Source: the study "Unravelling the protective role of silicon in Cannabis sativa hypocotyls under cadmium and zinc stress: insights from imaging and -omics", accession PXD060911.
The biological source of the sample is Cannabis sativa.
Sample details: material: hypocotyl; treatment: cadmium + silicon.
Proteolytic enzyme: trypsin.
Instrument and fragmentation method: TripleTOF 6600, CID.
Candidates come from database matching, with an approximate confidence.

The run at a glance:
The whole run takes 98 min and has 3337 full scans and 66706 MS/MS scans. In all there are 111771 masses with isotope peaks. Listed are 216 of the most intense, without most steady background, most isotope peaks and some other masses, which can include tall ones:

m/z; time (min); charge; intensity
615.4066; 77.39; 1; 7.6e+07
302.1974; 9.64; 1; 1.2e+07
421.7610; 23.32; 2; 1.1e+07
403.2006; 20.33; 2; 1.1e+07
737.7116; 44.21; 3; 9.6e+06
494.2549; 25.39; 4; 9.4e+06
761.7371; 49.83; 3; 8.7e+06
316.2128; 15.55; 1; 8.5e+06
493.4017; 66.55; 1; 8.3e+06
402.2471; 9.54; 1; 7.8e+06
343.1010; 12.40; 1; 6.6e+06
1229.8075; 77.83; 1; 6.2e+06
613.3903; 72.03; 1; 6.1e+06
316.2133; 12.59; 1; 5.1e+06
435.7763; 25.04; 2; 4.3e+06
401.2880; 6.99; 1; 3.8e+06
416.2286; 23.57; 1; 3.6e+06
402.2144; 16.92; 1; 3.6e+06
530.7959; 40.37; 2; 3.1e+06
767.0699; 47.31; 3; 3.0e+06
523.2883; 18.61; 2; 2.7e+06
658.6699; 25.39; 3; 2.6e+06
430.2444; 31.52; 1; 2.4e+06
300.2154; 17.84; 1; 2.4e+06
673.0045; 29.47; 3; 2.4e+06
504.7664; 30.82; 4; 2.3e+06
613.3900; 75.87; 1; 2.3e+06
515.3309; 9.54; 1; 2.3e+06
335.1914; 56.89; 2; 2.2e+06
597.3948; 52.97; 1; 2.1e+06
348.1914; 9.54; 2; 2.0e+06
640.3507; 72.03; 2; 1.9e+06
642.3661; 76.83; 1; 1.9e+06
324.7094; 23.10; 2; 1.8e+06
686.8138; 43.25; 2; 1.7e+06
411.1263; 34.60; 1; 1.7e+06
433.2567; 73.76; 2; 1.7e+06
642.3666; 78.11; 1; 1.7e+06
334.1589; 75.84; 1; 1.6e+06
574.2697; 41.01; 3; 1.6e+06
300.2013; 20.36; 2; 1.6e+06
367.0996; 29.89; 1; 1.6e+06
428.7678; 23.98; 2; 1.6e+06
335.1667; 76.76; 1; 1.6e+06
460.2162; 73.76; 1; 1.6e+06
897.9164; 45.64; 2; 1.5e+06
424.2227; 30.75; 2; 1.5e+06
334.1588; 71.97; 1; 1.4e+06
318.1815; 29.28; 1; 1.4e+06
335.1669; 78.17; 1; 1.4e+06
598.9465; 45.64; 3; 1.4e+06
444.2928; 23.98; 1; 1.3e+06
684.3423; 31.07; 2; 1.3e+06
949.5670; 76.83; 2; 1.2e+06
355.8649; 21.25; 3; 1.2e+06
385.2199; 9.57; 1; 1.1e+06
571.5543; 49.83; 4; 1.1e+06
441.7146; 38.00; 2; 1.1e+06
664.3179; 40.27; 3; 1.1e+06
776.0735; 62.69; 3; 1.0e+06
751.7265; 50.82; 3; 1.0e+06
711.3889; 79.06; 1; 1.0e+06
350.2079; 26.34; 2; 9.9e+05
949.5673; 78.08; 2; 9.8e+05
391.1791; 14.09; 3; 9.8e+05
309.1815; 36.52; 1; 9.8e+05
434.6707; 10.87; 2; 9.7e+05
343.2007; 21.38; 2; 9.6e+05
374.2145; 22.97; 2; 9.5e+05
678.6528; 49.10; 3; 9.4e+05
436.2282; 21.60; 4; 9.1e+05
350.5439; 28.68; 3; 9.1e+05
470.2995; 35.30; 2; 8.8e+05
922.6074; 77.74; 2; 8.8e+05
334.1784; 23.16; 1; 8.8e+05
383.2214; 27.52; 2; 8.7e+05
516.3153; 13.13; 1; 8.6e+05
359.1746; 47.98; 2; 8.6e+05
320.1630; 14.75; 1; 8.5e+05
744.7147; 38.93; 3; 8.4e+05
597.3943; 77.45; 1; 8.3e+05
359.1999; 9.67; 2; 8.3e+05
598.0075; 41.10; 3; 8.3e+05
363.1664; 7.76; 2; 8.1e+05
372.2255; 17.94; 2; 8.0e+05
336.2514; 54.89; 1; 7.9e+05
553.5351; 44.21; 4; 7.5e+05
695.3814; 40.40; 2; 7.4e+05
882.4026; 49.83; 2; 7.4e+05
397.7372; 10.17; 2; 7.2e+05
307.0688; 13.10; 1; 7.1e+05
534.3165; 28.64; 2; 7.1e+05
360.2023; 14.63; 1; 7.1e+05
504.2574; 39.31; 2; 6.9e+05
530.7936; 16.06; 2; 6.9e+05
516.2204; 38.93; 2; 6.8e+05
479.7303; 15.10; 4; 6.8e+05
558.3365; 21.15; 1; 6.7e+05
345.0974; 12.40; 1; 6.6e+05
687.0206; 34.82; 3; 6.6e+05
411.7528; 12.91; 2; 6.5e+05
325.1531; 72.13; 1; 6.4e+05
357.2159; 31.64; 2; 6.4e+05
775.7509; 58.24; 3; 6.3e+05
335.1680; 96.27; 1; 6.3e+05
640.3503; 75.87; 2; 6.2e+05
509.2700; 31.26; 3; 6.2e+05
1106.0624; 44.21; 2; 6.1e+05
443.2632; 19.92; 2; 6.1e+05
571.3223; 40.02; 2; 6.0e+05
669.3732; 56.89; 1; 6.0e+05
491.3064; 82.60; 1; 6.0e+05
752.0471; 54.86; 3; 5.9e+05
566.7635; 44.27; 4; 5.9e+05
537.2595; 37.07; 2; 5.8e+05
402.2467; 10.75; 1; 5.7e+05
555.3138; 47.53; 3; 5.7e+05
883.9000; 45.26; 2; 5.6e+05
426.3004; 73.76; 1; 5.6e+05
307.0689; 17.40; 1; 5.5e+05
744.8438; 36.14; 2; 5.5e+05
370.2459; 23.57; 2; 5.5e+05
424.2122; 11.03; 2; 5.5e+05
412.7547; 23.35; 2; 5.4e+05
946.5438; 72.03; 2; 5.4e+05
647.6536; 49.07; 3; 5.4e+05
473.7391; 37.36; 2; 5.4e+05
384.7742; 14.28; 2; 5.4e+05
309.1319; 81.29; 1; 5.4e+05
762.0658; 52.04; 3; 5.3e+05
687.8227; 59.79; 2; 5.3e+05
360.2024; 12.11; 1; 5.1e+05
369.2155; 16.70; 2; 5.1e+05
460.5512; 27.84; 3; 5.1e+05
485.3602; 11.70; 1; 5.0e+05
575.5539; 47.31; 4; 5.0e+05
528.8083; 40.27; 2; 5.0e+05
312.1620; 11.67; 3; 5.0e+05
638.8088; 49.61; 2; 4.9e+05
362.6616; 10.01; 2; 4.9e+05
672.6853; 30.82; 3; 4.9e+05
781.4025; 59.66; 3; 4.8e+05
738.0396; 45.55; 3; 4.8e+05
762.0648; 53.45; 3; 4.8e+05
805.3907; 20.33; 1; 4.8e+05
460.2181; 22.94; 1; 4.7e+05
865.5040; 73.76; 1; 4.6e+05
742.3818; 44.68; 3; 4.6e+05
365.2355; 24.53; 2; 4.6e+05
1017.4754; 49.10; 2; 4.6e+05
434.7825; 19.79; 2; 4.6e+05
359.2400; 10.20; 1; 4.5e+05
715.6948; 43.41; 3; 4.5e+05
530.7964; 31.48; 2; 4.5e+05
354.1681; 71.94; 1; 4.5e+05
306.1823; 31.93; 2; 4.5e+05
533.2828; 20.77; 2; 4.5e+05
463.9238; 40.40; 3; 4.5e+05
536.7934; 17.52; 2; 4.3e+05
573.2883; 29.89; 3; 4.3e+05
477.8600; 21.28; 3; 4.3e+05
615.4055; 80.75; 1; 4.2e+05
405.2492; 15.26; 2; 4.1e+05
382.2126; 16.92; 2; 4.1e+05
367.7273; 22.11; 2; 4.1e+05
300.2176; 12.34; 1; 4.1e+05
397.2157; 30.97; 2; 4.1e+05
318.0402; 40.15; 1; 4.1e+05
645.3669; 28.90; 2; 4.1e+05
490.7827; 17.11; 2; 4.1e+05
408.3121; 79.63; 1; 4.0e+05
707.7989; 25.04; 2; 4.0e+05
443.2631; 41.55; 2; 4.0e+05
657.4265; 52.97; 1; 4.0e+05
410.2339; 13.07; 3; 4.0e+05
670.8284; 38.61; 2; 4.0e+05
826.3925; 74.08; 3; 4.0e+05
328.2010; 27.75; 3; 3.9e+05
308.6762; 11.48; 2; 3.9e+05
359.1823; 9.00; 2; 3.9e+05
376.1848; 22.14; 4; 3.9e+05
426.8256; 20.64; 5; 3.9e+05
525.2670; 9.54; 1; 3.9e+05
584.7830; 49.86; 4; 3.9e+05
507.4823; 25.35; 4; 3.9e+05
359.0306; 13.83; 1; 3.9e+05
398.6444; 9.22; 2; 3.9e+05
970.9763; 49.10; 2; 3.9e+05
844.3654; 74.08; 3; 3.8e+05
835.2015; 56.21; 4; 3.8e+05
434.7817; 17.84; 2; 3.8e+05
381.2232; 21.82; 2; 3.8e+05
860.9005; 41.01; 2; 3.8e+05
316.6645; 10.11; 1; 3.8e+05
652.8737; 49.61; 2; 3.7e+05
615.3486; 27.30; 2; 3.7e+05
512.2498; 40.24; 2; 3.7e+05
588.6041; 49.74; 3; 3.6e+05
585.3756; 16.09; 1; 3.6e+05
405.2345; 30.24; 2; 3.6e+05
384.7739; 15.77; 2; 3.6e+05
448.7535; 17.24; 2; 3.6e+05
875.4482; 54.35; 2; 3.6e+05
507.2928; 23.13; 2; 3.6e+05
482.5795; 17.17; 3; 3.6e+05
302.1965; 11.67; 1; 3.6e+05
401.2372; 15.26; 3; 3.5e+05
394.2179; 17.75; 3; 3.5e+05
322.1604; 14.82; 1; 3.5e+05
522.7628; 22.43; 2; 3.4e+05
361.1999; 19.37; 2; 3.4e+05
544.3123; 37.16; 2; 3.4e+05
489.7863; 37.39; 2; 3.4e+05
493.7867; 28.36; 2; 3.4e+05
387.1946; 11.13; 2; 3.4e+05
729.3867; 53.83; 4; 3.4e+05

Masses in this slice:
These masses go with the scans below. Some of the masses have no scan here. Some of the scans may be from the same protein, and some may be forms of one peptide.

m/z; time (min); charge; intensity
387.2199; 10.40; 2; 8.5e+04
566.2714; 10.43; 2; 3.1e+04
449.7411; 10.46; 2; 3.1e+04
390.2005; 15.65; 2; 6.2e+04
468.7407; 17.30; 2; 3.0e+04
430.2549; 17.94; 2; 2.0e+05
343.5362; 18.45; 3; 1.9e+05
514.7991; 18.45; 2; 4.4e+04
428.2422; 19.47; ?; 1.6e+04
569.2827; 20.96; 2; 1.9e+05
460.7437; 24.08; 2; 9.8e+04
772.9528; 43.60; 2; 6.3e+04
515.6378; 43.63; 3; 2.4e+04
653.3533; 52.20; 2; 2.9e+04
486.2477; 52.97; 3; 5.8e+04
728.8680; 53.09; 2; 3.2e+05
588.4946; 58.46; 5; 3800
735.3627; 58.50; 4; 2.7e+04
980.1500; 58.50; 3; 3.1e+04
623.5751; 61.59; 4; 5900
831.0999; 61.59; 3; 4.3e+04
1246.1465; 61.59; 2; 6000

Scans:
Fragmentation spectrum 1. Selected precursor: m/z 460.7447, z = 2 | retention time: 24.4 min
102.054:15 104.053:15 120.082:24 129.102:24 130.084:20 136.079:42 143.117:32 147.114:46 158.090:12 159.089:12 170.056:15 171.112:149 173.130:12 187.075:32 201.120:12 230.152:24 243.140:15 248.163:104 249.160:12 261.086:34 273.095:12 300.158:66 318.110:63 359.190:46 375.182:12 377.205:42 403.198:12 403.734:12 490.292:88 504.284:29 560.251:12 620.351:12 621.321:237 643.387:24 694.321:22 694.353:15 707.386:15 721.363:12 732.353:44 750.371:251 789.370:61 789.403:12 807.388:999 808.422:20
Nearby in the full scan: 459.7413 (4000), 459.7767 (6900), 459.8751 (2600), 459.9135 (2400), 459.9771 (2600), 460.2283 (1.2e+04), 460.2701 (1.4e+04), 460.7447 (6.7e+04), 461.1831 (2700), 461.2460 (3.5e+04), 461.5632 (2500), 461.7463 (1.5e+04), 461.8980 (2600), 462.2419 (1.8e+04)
What it could be:
  LGEMLETK | probable
  IGEMLETK | outside chance
These differ only by I and L, which have the same mass.
Peak assignments for the leading candidate:
imm. M 104.053
y1-H2O 129.102
y1-NH3 130.084
a2 143.117
y1 147.114
b2 171.112
y2-H2O 230.152
y2 248.163
b3 300.158
y3-H2O 359.190
y3 377.205
y4 490.292
y5 621.321
y6-H2O 732.353
y6 750.371
y7-H2O 789.370
y7 807.388

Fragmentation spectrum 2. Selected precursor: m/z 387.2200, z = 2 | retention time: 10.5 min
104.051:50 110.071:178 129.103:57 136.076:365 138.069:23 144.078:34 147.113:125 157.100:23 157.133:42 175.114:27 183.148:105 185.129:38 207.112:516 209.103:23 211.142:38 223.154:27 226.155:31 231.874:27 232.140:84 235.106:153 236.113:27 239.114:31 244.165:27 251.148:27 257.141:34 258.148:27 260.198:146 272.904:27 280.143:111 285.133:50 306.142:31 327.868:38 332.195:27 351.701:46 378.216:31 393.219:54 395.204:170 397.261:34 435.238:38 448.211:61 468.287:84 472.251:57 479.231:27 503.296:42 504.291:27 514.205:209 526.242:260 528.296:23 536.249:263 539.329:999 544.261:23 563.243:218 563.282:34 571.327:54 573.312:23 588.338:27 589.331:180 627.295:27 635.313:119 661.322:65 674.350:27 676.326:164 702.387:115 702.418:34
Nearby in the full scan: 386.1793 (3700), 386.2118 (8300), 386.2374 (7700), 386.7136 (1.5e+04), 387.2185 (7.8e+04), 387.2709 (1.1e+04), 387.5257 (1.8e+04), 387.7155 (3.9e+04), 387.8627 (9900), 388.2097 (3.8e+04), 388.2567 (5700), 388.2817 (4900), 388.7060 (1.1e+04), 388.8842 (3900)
What it could be:
  AYAAHLK | secure
Peak assignments:
imm. H 110.071
y1-H2O 129.103
imm. Y 136.076
y1 147.113
a2 207.112
internal AH 209.103
internal HL-CO 223.154
b2 235.106
internal HL 251.148
y2 260.198
b3 306.142
y6^2 351.701
parent-H2O^2 378.216
y3 397.261
y4 468.287
y5 539.329
y6 702.387

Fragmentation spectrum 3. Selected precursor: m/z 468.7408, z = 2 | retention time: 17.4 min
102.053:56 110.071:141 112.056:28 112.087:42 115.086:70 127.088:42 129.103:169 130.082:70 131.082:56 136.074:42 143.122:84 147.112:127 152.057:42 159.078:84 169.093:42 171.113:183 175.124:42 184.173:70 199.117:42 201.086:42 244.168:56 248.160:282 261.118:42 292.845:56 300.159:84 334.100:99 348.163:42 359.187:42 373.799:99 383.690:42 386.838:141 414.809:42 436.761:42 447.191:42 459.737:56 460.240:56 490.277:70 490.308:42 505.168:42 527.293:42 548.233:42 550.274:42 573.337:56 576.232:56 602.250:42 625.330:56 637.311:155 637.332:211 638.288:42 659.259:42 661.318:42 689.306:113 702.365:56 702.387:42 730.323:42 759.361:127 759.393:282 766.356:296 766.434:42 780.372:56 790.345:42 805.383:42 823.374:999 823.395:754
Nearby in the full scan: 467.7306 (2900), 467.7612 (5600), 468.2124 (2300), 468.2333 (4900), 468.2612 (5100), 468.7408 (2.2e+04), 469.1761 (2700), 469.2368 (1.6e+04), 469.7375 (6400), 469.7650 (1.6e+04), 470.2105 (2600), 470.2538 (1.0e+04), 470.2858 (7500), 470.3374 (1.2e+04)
Relative to scan 1, the neutral mass is about 15.99 Da heavier. Shared peaks include scan 1's b2, b3, y1 and y2. Moved by the same mass: scan 1's y6 to 766.356, y7 to 823.395.
What it could be:
  LGEM[+15.9949]LETK | probable
  IGEM[+15.9949]LETK | outside chance
These differ only by I and L, which have the same mass.
Peak assignments for the leading candidate:
imm. E 102.053
y1-H2O 129.103
y1 147.112
b2 171.113
y2 248.160
b3 300.159
y3-H2O 359.187
y6^2 383.690
b4 447.191
parent-H2O^2 459.737
parent-H2O^2 iso1 460.240
y5 637.332
a6 661.318
b6 689.306
y6-CH4SO 702.365
y7-CH4SO 759.393
y6 766.356
y7-H2O 805.383
y7 823.395

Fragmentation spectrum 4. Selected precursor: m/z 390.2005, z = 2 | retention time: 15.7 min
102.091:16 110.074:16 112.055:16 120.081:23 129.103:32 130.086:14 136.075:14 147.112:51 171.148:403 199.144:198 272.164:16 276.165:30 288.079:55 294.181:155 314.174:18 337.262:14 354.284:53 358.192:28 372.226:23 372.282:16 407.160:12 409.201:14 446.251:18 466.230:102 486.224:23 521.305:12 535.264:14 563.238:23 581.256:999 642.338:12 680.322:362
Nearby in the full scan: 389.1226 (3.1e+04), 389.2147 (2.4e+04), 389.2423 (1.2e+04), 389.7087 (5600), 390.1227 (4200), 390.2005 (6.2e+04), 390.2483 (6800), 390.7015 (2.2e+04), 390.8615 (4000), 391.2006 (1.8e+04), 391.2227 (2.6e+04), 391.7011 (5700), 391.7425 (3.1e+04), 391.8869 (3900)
What it could be:
  VVDGDFK | probable
Peak assignments:
imm. F 120.081
y1-H2O 129.103
y1-NH3 130.086
y1 147.112
a2 171.148
b2 199.144
y2 294.181
b3 314.174
y3 409.201
y4 466.230
b5 486.224
y5-H2O 563.238
y5 581.256
y6 680.322

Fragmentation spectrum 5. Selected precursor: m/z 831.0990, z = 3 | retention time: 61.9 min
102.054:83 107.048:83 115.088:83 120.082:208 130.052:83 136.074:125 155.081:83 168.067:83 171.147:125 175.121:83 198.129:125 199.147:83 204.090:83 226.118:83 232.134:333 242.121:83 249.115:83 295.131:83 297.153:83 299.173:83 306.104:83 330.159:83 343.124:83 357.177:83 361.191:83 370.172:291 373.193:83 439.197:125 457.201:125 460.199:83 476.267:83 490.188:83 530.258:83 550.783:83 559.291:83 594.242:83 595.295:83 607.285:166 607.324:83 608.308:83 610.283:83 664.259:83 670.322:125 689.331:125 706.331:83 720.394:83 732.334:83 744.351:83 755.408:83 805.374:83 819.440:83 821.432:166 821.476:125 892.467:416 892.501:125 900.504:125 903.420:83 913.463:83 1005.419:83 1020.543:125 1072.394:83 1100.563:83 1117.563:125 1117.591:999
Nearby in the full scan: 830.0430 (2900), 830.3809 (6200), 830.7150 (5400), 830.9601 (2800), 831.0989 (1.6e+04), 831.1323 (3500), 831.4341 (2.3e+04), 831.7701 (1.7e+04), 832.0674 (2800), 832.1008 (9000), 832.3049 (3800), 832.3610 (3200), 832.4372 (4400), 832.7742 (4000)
What it could be:
  VVDGSTFVISPGTNPQATLMMIGR | probable
Peak assignments:
imm. F 120.082
a2 171.147
y1 175.121
b2 199.147
internal PGTN 370.172
y4 476.267
y10-NH3^2 550.783
y10^2 559.291
y11-H2O^2 607.324
b7 706.331
y6 720.394
y7 821.432
y8 892.467
y9 1020.543
y10-NH3 1100.563
y10 1117.591

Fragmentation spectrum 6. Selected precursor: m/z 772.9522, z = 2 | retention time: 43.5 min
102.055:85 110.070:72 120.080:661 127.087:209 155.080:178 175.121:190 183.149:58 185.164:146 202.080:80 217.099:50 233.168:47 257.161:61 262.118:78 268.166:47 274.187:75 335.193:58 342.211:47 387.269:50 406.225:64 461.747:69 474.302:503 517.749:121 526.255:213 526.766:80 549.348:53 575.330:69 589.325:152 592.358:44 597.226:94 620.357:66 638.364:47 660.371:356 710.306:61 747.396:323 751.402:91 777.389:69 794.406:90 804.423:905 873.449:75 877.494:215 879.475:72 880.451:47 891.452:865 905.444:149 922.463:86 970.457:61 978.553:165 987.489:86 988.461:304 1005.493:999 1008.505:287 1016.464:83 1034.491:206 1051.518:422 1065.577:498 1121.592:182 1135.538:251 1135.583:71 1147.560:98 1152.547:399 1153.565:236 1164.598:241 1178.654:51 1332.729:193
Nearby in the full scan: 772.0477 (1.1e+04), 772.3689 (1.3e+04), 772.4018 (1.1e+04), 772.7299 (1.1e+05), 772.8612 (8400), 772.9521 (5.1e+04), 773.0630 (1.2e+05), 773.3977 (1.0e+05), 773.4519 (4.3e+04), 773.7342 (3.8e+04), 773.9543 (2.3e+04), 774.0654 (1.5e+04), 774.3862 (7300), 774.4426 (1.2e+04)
What it could be:
  IVGPLSTGSLTLASTK | probable
Peak assignments:
a2 185.164
y3 335.193
y4 406.225
b6-H2O 549.348
y6 620.357
y13^2 638.364
y9 877.494
y10 978.553
y11 1065.577
y12 1178.654
y14 1332.729

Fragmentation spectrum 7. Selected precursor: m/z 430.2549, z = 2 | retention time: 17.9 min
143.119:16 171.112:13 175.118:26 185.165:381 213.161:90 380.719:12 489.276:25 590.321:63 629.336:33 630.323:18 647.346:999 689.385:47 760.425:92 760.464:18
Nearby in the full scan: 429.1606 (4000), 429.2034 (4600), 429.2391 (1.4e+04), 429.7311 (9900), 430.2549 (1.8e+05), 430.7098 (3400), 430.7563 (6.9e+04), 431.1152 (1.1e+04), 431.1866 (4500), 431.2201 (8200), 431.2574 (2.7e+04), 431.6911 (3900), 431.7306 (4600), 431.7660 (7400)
What it could be:
  VIGTNSLR | secure
Peak assignments:
internal IG 171.112
y1 175.118
a2 185.165
b2 213.161
y7^2 380.719
y4 489.276
y5 590.321
y6-H2O 629.336
y6-NH3 630.323
y6 647.346
y7 760.425

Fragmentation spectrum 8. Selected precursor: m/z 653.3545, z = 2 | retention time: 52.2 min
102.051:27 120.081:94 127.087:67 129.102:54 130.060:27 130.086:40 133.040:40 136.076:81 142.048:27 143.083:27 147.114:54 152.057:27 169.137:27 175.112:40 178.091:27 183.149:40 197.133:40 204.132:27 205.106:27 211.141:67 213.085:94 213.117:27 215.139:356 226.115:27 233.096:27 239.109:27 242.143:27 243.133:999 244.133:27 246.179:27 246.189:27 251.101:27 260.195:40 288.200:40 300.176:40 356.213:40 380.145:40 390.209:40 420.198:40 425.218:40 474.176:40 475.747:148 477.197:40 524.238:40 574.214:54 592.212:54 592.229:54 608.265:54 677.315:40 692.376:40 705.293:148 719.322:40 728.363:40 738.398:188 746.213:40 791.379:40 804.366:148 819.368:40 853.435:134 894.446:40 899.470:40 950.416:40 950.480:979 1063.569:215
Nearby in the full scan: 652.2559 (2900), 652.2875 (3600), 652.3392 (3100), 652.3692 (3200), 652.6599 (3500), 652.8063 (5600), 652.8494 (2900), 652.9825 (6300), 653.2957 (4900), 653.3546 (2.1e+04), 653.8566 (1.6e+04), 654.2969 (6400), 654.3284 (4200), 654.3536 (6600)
What it could be:
  IELPDYTDLVK | secure
Peak assignments:
y1-H2O 129.102
y1-NH3 130.086
imm. Y 136.076
y1 147.114
internal PD 213.085
a2 215.139
b2 243.133
y2 246.179
b3 356.213
internal DYT 380.145
y8^2 475.747
internal PDYT 477.197
y6 738.398
y7 853.435
y8 950.480
y9 1063.569

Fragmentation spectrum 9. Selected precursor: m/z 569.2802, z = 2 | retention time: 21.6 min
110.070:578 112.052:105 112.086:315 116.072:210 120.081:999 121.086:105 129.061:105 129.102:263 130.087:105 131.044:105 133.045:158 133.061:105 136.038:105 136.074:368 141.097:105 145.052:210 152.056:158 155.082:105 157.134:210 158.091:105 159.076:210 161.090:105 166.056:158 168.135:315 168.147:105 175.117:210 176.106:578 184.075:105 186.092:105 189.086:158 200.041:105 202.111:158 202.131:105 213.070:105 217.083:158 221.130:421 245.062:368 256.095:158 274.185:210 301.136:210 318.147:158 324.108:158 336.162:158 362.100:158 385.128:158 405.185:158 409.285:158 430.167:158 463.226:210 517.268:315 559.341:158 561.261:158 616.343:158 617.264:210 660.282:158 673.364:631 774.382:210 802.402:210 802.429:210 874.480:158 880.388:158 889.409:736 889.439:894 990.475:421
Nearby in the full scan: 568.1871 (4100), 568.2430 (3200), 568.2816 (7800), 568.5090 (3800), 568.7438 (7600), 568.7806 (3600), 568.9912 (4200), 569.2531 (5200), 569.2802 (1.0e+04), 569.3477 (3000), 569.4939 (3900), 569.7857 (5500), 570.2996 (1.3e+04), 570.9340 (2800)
What it could be:
  FTSEGVENVR | secure
Peak assignments:
imm. R-NH3 112.086
imm. F 120.081
imm. F iso1 121.086
y1-NH3 158.091
y1 175.117
a2 221.130
y2 274.185
b3-H2O 318.147
y4 517.268
y5 616.343
y6 673.364
y7 802.402
y8 889.439
y9 990.475

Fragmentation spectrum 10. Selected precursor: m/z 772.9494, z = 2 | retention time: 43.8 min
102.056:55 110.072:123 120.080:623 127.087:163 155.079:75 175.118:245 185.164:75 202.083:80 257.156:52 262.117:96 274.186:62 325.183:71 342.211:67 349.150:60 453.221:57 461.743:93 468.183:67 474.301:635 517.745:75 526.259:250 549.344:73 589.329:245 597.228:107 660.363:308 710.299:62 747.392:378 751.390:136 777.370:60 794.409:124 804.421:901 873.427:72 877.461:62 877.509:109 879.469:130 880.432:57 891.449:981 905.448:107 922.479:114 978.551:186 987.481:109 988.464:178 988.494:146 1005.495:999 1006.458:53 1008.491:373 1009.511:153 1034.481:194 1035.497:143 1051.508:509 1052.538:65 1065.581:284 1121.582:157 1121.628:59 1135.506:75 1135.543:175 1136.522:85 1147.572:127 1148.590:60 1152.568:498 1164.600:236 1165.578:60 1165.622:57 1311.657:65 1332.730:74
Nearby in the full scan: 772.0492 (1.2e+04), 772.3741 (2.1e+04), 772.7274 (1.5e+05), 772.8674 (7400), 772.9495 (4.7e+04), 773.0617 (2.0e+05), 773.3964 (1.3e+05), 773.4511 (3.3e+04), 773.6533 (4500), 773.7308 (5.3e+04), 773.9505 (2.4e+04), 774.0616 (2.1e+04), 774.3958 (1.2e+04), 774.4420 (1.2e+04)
The same precursor as scan 6 and at about the same time. Shared peaks include scan 6's y9, y10, y11 and y14.
What it could be:
  IVGPLSTGSLTLASTK | probable
Peak assignments:
a2 185.164
b6-H2O 549.344
y9 877.509
y10 978.551
y11 1065.581
y14 1332.730

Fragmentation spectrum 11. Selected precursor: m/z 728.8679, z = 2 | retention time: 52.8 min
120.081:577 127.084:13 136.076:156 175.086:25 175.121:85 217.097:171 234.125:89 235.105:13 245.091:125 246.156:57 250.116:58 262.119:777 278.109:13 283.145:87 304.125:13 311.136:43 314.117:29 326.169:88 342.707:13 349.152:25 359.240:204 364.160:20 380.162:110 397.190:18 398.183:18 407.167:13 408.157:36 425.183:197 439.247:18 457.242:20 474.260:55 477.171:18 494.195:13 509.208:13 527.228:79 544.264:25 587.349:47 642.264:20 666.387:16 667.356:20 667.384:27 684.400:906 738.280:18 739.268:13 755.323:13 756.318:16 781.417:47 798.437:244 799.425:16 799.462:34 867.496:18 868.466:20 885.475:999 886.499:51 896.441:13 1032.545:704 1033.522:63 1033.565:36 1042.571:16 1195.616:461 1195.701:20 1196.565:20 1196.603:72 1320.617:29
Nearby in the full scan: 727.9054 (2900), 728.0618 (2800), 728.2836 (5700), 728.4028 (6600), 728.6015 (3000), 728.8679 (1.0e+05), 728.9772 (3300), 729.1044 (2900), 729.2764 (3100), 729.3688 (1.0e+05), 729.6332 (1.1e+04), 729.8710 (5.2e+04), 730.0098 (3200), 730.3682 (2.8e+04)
What it could be:
  FNYFSNPIDLAR | secure
Peak assignments:
imm. F 120.081
imm. Y 136.076
y1 175.121
internal FS-H2O 217.097
a2 234.125
internal FS 235.105
b2-NH3 245.091
y2 246.156
b2 262.119
internal YF-CO 283.145
internal YF 311.136
internal PID 326.169
y6^2 342.707
internal FSN 349.152
y3 359.240
a3 397.190
b3-H2O 407.167
b3-NH3 408.157
b3 425.183
y4-NH3 457.242
y4 474.260
y5 587.349
b5-NH3 642.264
y6-H2O 666.387
y6-NH3 667.384
y6 684.400
b6-H2O 755.323
y7-NH3 781.417
y7 798.437
y8-NH3 868.466
y8 885.475
y9 1032.545
y10 1195.616

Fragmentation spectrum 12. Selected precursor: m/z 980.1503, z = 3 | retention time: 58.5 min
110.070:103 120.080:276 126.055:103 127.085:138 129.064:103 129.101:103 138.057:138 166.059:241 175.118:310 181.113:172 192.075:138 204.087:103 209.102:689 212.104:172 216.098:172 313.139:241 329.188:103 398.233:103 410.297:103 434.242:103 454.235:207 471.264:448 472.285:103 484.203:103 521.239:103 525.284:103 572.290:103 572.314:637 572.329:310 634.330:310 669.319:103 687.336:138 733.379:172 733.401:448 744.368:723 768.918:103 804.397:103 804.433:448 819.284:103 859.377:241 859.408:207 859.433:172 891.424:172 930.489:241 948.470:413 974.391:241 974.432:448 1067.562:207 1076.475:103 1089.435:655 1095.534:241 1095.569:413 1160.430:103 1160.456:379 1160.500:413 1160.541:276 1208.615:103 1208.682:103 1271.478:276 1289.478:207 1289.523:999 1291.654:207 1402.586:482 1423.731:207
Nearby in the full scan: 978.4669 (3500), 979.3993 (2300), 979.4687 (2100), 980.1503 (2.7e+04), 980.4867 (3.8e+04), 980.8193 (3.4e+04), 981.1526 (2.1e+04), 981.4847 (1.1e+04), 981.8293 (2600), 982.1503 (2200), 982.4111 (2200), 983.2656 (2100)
What it could be:
  AHPNTLVASGFLTNLIEADDDGDTPAQR | secure
Peak assignments:
imm. H 110.070
imm. F 120.080
y1 175.118
b2 209.102
internal PN 212.104
internal NT 216.098
y4-NH3 454.235
y4 471.264
b5 521.239
y5 572.314
b6 634.330
y6-H2O 669.319
y6 687.336
b7 733.401
y7 744.368
b15^2 768.918
b8 804.433
y8 859.377
b10-H2O 930.489
y9 974.432
a11 1067.562
y10 1089.435
b11 1095.569
y11 1160.500
y12 1289.523
b13-H2O 1291.654
y13 1402.586
b14 1423.731

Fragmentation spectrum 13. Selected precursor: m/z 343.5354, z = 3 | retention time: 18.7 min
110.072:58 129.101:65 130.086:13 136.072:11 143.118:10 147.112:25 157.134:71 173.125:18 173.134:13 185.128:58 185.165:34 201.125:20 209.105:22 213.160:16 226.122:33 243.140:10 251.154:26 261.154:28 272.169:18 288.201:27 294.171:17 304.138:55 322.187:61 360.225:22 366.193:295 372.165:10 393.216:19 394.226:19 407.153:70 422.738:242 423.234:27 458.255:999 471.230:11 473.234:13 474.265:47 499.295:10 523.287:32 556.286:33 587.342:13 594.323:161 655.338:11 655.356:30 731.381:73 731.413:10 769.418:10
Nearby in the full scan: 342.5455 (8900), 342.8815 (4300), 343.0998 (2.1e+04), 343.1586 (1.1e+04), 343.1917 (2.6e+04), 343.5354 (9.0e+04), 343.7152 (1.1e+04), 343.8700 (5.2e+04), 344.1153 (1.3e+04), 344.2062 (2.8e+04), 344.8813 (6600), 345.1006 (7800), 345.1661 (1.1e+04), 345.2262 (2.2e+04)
What it could be:
  IAIHAYVNK | secure
Peak assignments:
imm. H 110.072
y1-H2O 129.101
y1-NH3 130.086
y1 147.112
a2 157.134
b2 185.128
internal HA 209.105
y2 261.154
internal AIH 322.187
y3 360.225
y6^2 366.193
internal HAY 372.165
y7^2 422.738
y8^2 458.255
y4 523.287
y5 594.323
y6 731.381

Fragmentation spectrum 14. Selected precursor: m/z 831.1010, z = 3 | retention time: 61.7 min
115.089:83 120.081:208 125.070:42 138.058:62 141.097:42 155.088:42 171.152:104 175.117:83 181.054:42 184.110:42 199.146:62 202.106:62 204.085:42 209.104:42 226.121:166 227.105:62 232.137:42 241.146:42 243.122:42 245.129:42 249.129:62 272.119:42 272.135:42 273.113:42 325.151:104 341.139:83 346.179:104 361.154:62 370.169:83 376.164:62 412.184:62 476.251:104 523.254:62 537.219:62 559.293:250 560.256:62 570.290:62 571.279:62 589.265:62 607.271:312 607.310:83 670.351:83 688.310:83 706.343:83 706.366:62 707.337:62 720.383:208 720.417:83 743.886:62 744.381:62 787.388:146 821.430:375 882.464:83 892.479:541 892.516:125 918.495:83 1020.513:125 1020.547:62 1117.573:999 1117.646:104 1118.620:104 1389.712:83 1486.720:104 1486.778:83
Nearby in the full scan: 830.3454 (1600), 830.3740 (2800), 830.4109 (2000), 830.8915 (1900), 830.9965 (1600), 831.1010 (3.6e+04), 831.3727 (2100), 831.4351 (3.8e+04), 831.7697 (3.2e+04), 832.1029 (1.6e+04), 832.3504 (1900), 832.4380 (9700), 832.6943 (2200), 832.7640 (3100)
Same precursor as scan 5 and at about the same time. The peaks in common include that scan's b7, y1, y6, y7, y8, y9, y10 and y10^2.
What it could be:
  VVDGSTFVISPGTNPQATLMMIGR | secure
Peak assignments:
imm. F 120.081
a2 171.152
y1 175.117
b2 199.146
internal PQ 226.121
y2 232.137
internal TLM 346.179
y10^2 559.293
y5 607.310
b7 706.343
y6 720.383
y14^2 743.886
y14^2 iso1 744.381
y15^2 787.388
y7 821.430
y8 892.479
b9 918.495
y9 1020.547
y10 1117.573
y13 1389.712
y14 1486.778

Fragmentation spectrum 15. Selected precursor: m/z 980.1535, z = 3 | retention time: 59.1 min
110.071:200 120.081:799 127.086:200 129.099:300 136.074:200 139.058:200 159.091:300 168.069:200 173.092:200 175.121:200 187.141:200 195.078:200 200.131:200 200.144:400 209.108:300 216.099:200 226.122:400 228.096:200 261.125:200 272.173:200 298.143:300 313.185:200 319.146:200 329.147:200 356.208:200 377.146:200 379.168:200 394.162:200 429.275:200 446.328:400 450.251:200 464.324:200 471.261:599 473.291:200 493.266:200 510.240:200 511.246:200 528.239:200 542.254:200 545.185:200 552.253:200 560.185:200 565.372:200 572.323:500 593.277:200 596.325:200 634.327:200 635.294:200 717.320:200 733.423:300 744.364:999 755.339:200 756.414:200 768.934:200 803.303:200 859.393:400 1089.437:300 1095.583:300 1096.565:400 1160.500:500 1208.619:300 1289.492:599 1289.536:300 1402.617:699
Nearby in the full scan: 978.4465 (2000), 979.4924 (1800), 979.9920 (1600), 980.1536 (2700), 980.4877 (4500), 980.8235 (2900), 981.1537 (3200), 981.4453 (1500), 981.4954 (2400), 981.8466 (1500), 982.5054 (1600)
The same precursor as scan 12. The peaks in common include scan 12's y1, y4, y5, y7, y8, y10, y11 and y12.
What it could be:
  AHPNTLVASGFLTNLIEADDDGDTPAQR | probable
Peak assignments:
imm. H 110.071
imm. F 120.081
y1 175.121
internal ASG 216.099
b5^2 261.125
y4 471.261
y5 572.323
b6 634.327
y7 744.364
y8 859.393
y10 1089.437
y11 1160.500
b12 1208.619
y12 1289.536
y13 1402.617

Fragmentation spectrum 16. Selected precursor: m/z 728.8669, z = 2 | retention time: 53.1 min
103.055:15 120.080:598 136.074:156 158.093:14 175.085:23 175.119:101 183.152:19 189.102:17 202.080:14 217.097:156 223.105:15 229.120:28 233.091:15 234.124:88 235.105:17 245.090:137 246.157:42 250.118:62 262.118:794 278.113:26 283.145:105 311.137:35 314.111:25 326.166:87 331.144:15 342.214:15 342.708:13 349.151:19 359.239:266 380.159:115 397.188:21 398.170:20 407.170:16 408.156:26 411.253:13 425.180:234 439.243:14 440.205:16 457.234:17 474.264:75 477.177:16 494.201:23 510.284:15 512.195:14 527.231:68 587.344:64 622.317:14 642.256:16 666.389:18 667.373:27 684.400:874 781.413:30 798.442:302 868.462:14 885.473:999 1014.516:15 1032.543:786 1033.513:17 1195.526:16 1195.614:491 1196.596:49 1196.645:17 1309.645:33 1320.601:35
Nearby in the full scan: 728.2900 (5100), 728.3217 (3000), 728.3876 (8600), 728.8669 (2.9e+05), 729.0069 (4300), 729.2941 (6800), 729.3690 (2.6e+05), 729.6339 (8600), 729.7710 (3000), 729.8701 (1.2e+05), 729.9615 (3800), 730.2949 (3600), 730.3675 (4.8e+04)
The same precursor as scan 11 and at about the same time. Shared peaks include that scan's y4, y5, y6, y6^2, y7, y8, y9 and y10.
What it could be:
  FNYFSNPIDLAR | secure
Peak assignments:
imm. F 120.080
imm. Y 136.074
y1-NH3 158.093
y1 175.119
internal SN 202.080
internal FS-H2O 217.097
a2 234.124
internal FS 235.105
b2-NH3 245.090
y2 246.157
internal NY-CO 250.118
b2 262.118
internal NY 278.113
internal YF-CO 283.145
internal YF 311.137
y3-NH3 342.214
y6^2 342.708
internal FSN 349.151
y3 359.239
internal YFS-H2O 380.159
a3 397.188
internal YFS 398.170
b3-H2O 407.170
b3-NH3 408.156
b3 425.180
y4-NH3 457.234
y4 474.264
y5 587.344
b5-NH3 642.256
y6-H2O 666.389
y6-NH3 667.373
y6 684.400
y7-NH3 781.413
y7 798.442
y8 885.473
y9 1032.543
y10 1195.614
y11 1309.645

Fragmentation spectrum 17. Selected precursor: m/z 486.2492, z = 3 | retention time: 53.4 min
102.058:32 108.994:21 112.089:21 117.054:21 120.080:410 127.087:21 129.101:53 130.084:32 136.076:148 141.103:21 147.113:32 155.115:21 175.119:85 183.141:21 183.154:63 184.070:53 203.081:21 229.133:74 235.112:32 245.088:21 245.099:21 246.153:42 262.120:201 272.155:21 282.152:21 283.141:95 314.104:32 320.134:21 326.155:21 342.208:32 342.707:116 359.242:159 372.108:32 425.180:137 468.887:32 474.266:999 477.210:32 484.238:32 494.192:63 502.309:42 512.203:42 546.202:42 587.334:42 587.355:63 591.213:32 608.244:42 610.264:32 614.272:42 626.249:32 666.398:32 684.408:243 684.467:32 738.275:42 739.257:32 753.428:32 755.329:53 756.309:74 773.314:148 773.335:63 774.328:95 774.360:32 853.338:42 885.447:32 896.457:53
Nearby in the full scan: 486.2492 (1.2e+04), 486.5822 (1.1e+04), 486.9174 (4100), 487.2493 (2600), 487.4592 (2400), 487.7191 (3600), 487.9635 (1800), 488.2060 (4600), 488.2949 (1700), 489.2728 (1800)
The same neutral mass as scan 11, at another charge. Shared peaks include that scan's b3, y1, y2, y3, y4, y5, y6 and y6^2.
What it could be:
  FNYFSNPIDLAR | secure
Peak assignments:
imm. R-NH3 112.089
imm. F 120.080
imm. Y 136.076
y1 175.119
y2-NH3 229.133
b2-NH3 245.088
y2 246.153
b2 262.120
y3-NH3 342.208
y6^2 342.707
y3 359.242
b3 425.180
y4 474.266
y5 587.355
y6-H2O 666.398
y6 684.408
b6-H2O 755.329
b6-NH3 756.309
b6 773.335

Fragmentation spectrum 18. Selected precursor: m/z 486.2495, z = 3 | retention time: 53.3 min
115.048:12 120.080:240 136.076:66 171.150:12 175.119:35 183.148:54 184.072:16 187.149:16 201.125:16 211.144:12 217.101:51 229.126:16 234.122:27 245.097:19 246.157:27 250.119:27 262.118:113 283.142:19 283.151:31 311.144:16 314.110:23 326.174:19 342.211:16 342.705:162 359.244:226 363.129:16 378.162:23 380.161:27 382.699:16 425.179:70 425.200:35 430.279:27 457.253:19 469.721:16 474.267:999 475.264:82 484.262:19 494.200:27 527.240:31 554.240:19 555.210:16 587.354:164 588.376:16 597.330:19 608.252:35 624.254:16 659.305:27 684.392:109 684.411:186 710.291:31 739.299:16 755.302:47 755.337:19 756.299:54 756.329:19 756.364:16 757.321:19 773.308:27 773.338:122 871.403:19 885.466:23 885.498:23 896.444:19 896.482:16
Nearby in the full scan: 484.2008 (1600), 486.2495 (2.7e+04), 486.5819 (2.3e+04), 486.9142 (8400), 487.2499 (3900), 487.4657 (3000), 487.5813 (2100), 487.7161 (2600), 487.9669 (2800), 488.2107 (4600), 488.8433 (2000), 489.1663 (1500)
The same precursor as scan 17 and at about the same time. Recurring here: that scan's b6, y1, y2, y3, y4, y5, y6 and y6^2.
What it could be:
  FNYFSNPIDLAR | secure
Peak assignments:
imm. F 120.080
imm. Y 136.076
y1 175.119
internal PI-CO 183.148
internal PI 211.144
y2-NH3 229.126
a2 234.122
b2-NH3 245.097
y2 246.157
b2 262.118
internal PID 326.174
y3-NH3 342.211
y6^2 342.705
y3 359.244
b3 425.179
y4 474.267
b4-H2O 554.240
y5 587.354
y6 684.411
b6-H2O 755.302
b6-NH3 756.299
b6 773.338
y8 885.466

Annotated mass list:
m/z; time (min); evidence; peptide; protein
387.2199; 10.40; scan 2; AYAAHLK; Ribosomal protein S19 (A0A803QKS7)
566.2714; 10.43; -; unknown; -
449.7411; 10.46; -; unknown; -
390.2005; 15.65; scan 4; VVDGDFK; (R)-mandelonitrile lyase (A0A7J6GLR3)
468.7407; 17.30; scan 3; LGEM[+15.9949]LETK; (R)-mandelonitrile lyase (A0A7J6GLR3)
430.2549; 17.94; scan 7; VIGTNSLR; (R)-mandelonitrile lyase (A0A7J6GLR3)
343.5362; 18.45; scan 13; IAIHAYVNK; (R)-mandelonitrile lyase (A0A7J6GLR3)
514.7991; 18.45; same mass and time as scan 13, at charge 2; IAIHAYVNK; (R)-mandelonitrile lyase (A0A7J6GLR3)
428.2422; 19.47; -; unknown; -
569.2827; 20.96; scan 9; FTSEGVENVR; (R)-mandelonitrile lyase (A0A7J6GLR3)
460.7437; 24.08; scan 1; LGEMLETK; (R)-mandelonitrile lyase (A0A7J6GLR3)
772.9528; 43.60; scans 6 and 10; IVGPLSTGSLTLASTK; (R)-mandelonitrile lyase (A0A7J6GLR3)
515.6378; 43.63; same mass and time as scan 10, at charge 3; IVGPLSTGSLTLASTK; (R)-mandelonitrile lyase (A0A7J6GLR3)
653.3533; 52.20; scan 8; IELPDYTDLVK; Ribosomal protein S19 (A0A803QKS7)
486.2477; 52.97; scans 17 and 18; FNYFSNPIDLAR; (R)-mandelonitrile lyase (A0A7J6GLR3)
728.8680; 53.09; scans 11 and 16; FNYFSNPIDLAR; (R)-mandelonitrile lyase (A0A7J6GLR3)
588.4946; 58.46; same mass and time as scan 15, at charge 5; AHPNTLVASGFLTNLIEADDDGDTPAQR; (R)-mandelonitrile lyase (A0A7J6GLR3)
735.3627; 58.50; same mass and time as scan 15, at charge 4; AHPNTLVASGFLTNLIEADDDGDTPAQR; (R)-mandelonitrile lyase (A0A7J6GLR3)
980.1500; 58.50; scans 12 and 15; AHPNTLVASGFLTNLIEADDDGDTPAQR; (R)-mandelonitrile lyase (A0A7J6GLR3)
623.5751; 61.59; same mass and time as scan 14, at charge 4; VVDGSTFVISPGTNPQATLMMIGR; (R)-mandelonitrile lyase (A0A7J6GLR3)
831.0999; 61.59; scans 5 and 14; VVDGSTFVISPGTNPQATLMMIGR; (R)-mandelonitrile lyase (A0A7J6GLR3)
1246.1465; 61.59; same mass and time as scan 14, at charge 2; VVDGSTFVISPGTNPQATLMMIGR; (R)-mandelonitrile lyase (A0A7J6GLR3)

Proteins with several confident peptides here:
- Scans 1, 3, 4, 5, 6, 7, 9, 10, 11, 12, 13, 14, 15, 16, 17 and 18: 9 peptides of (R)-mandelonitrile lyase (G4B88_016288, A0A7J6GLR3). These scans cover residues 390-405, 415-426, 497-535, 609-646, 758-766 and 958-965 of its 2220 residues.
- Scans 2 and 8: 2 peptides of Ribosomal protein S19 (A0A803QKS7). These scans cover residues 18-24 and 67-77 of its 286 residues.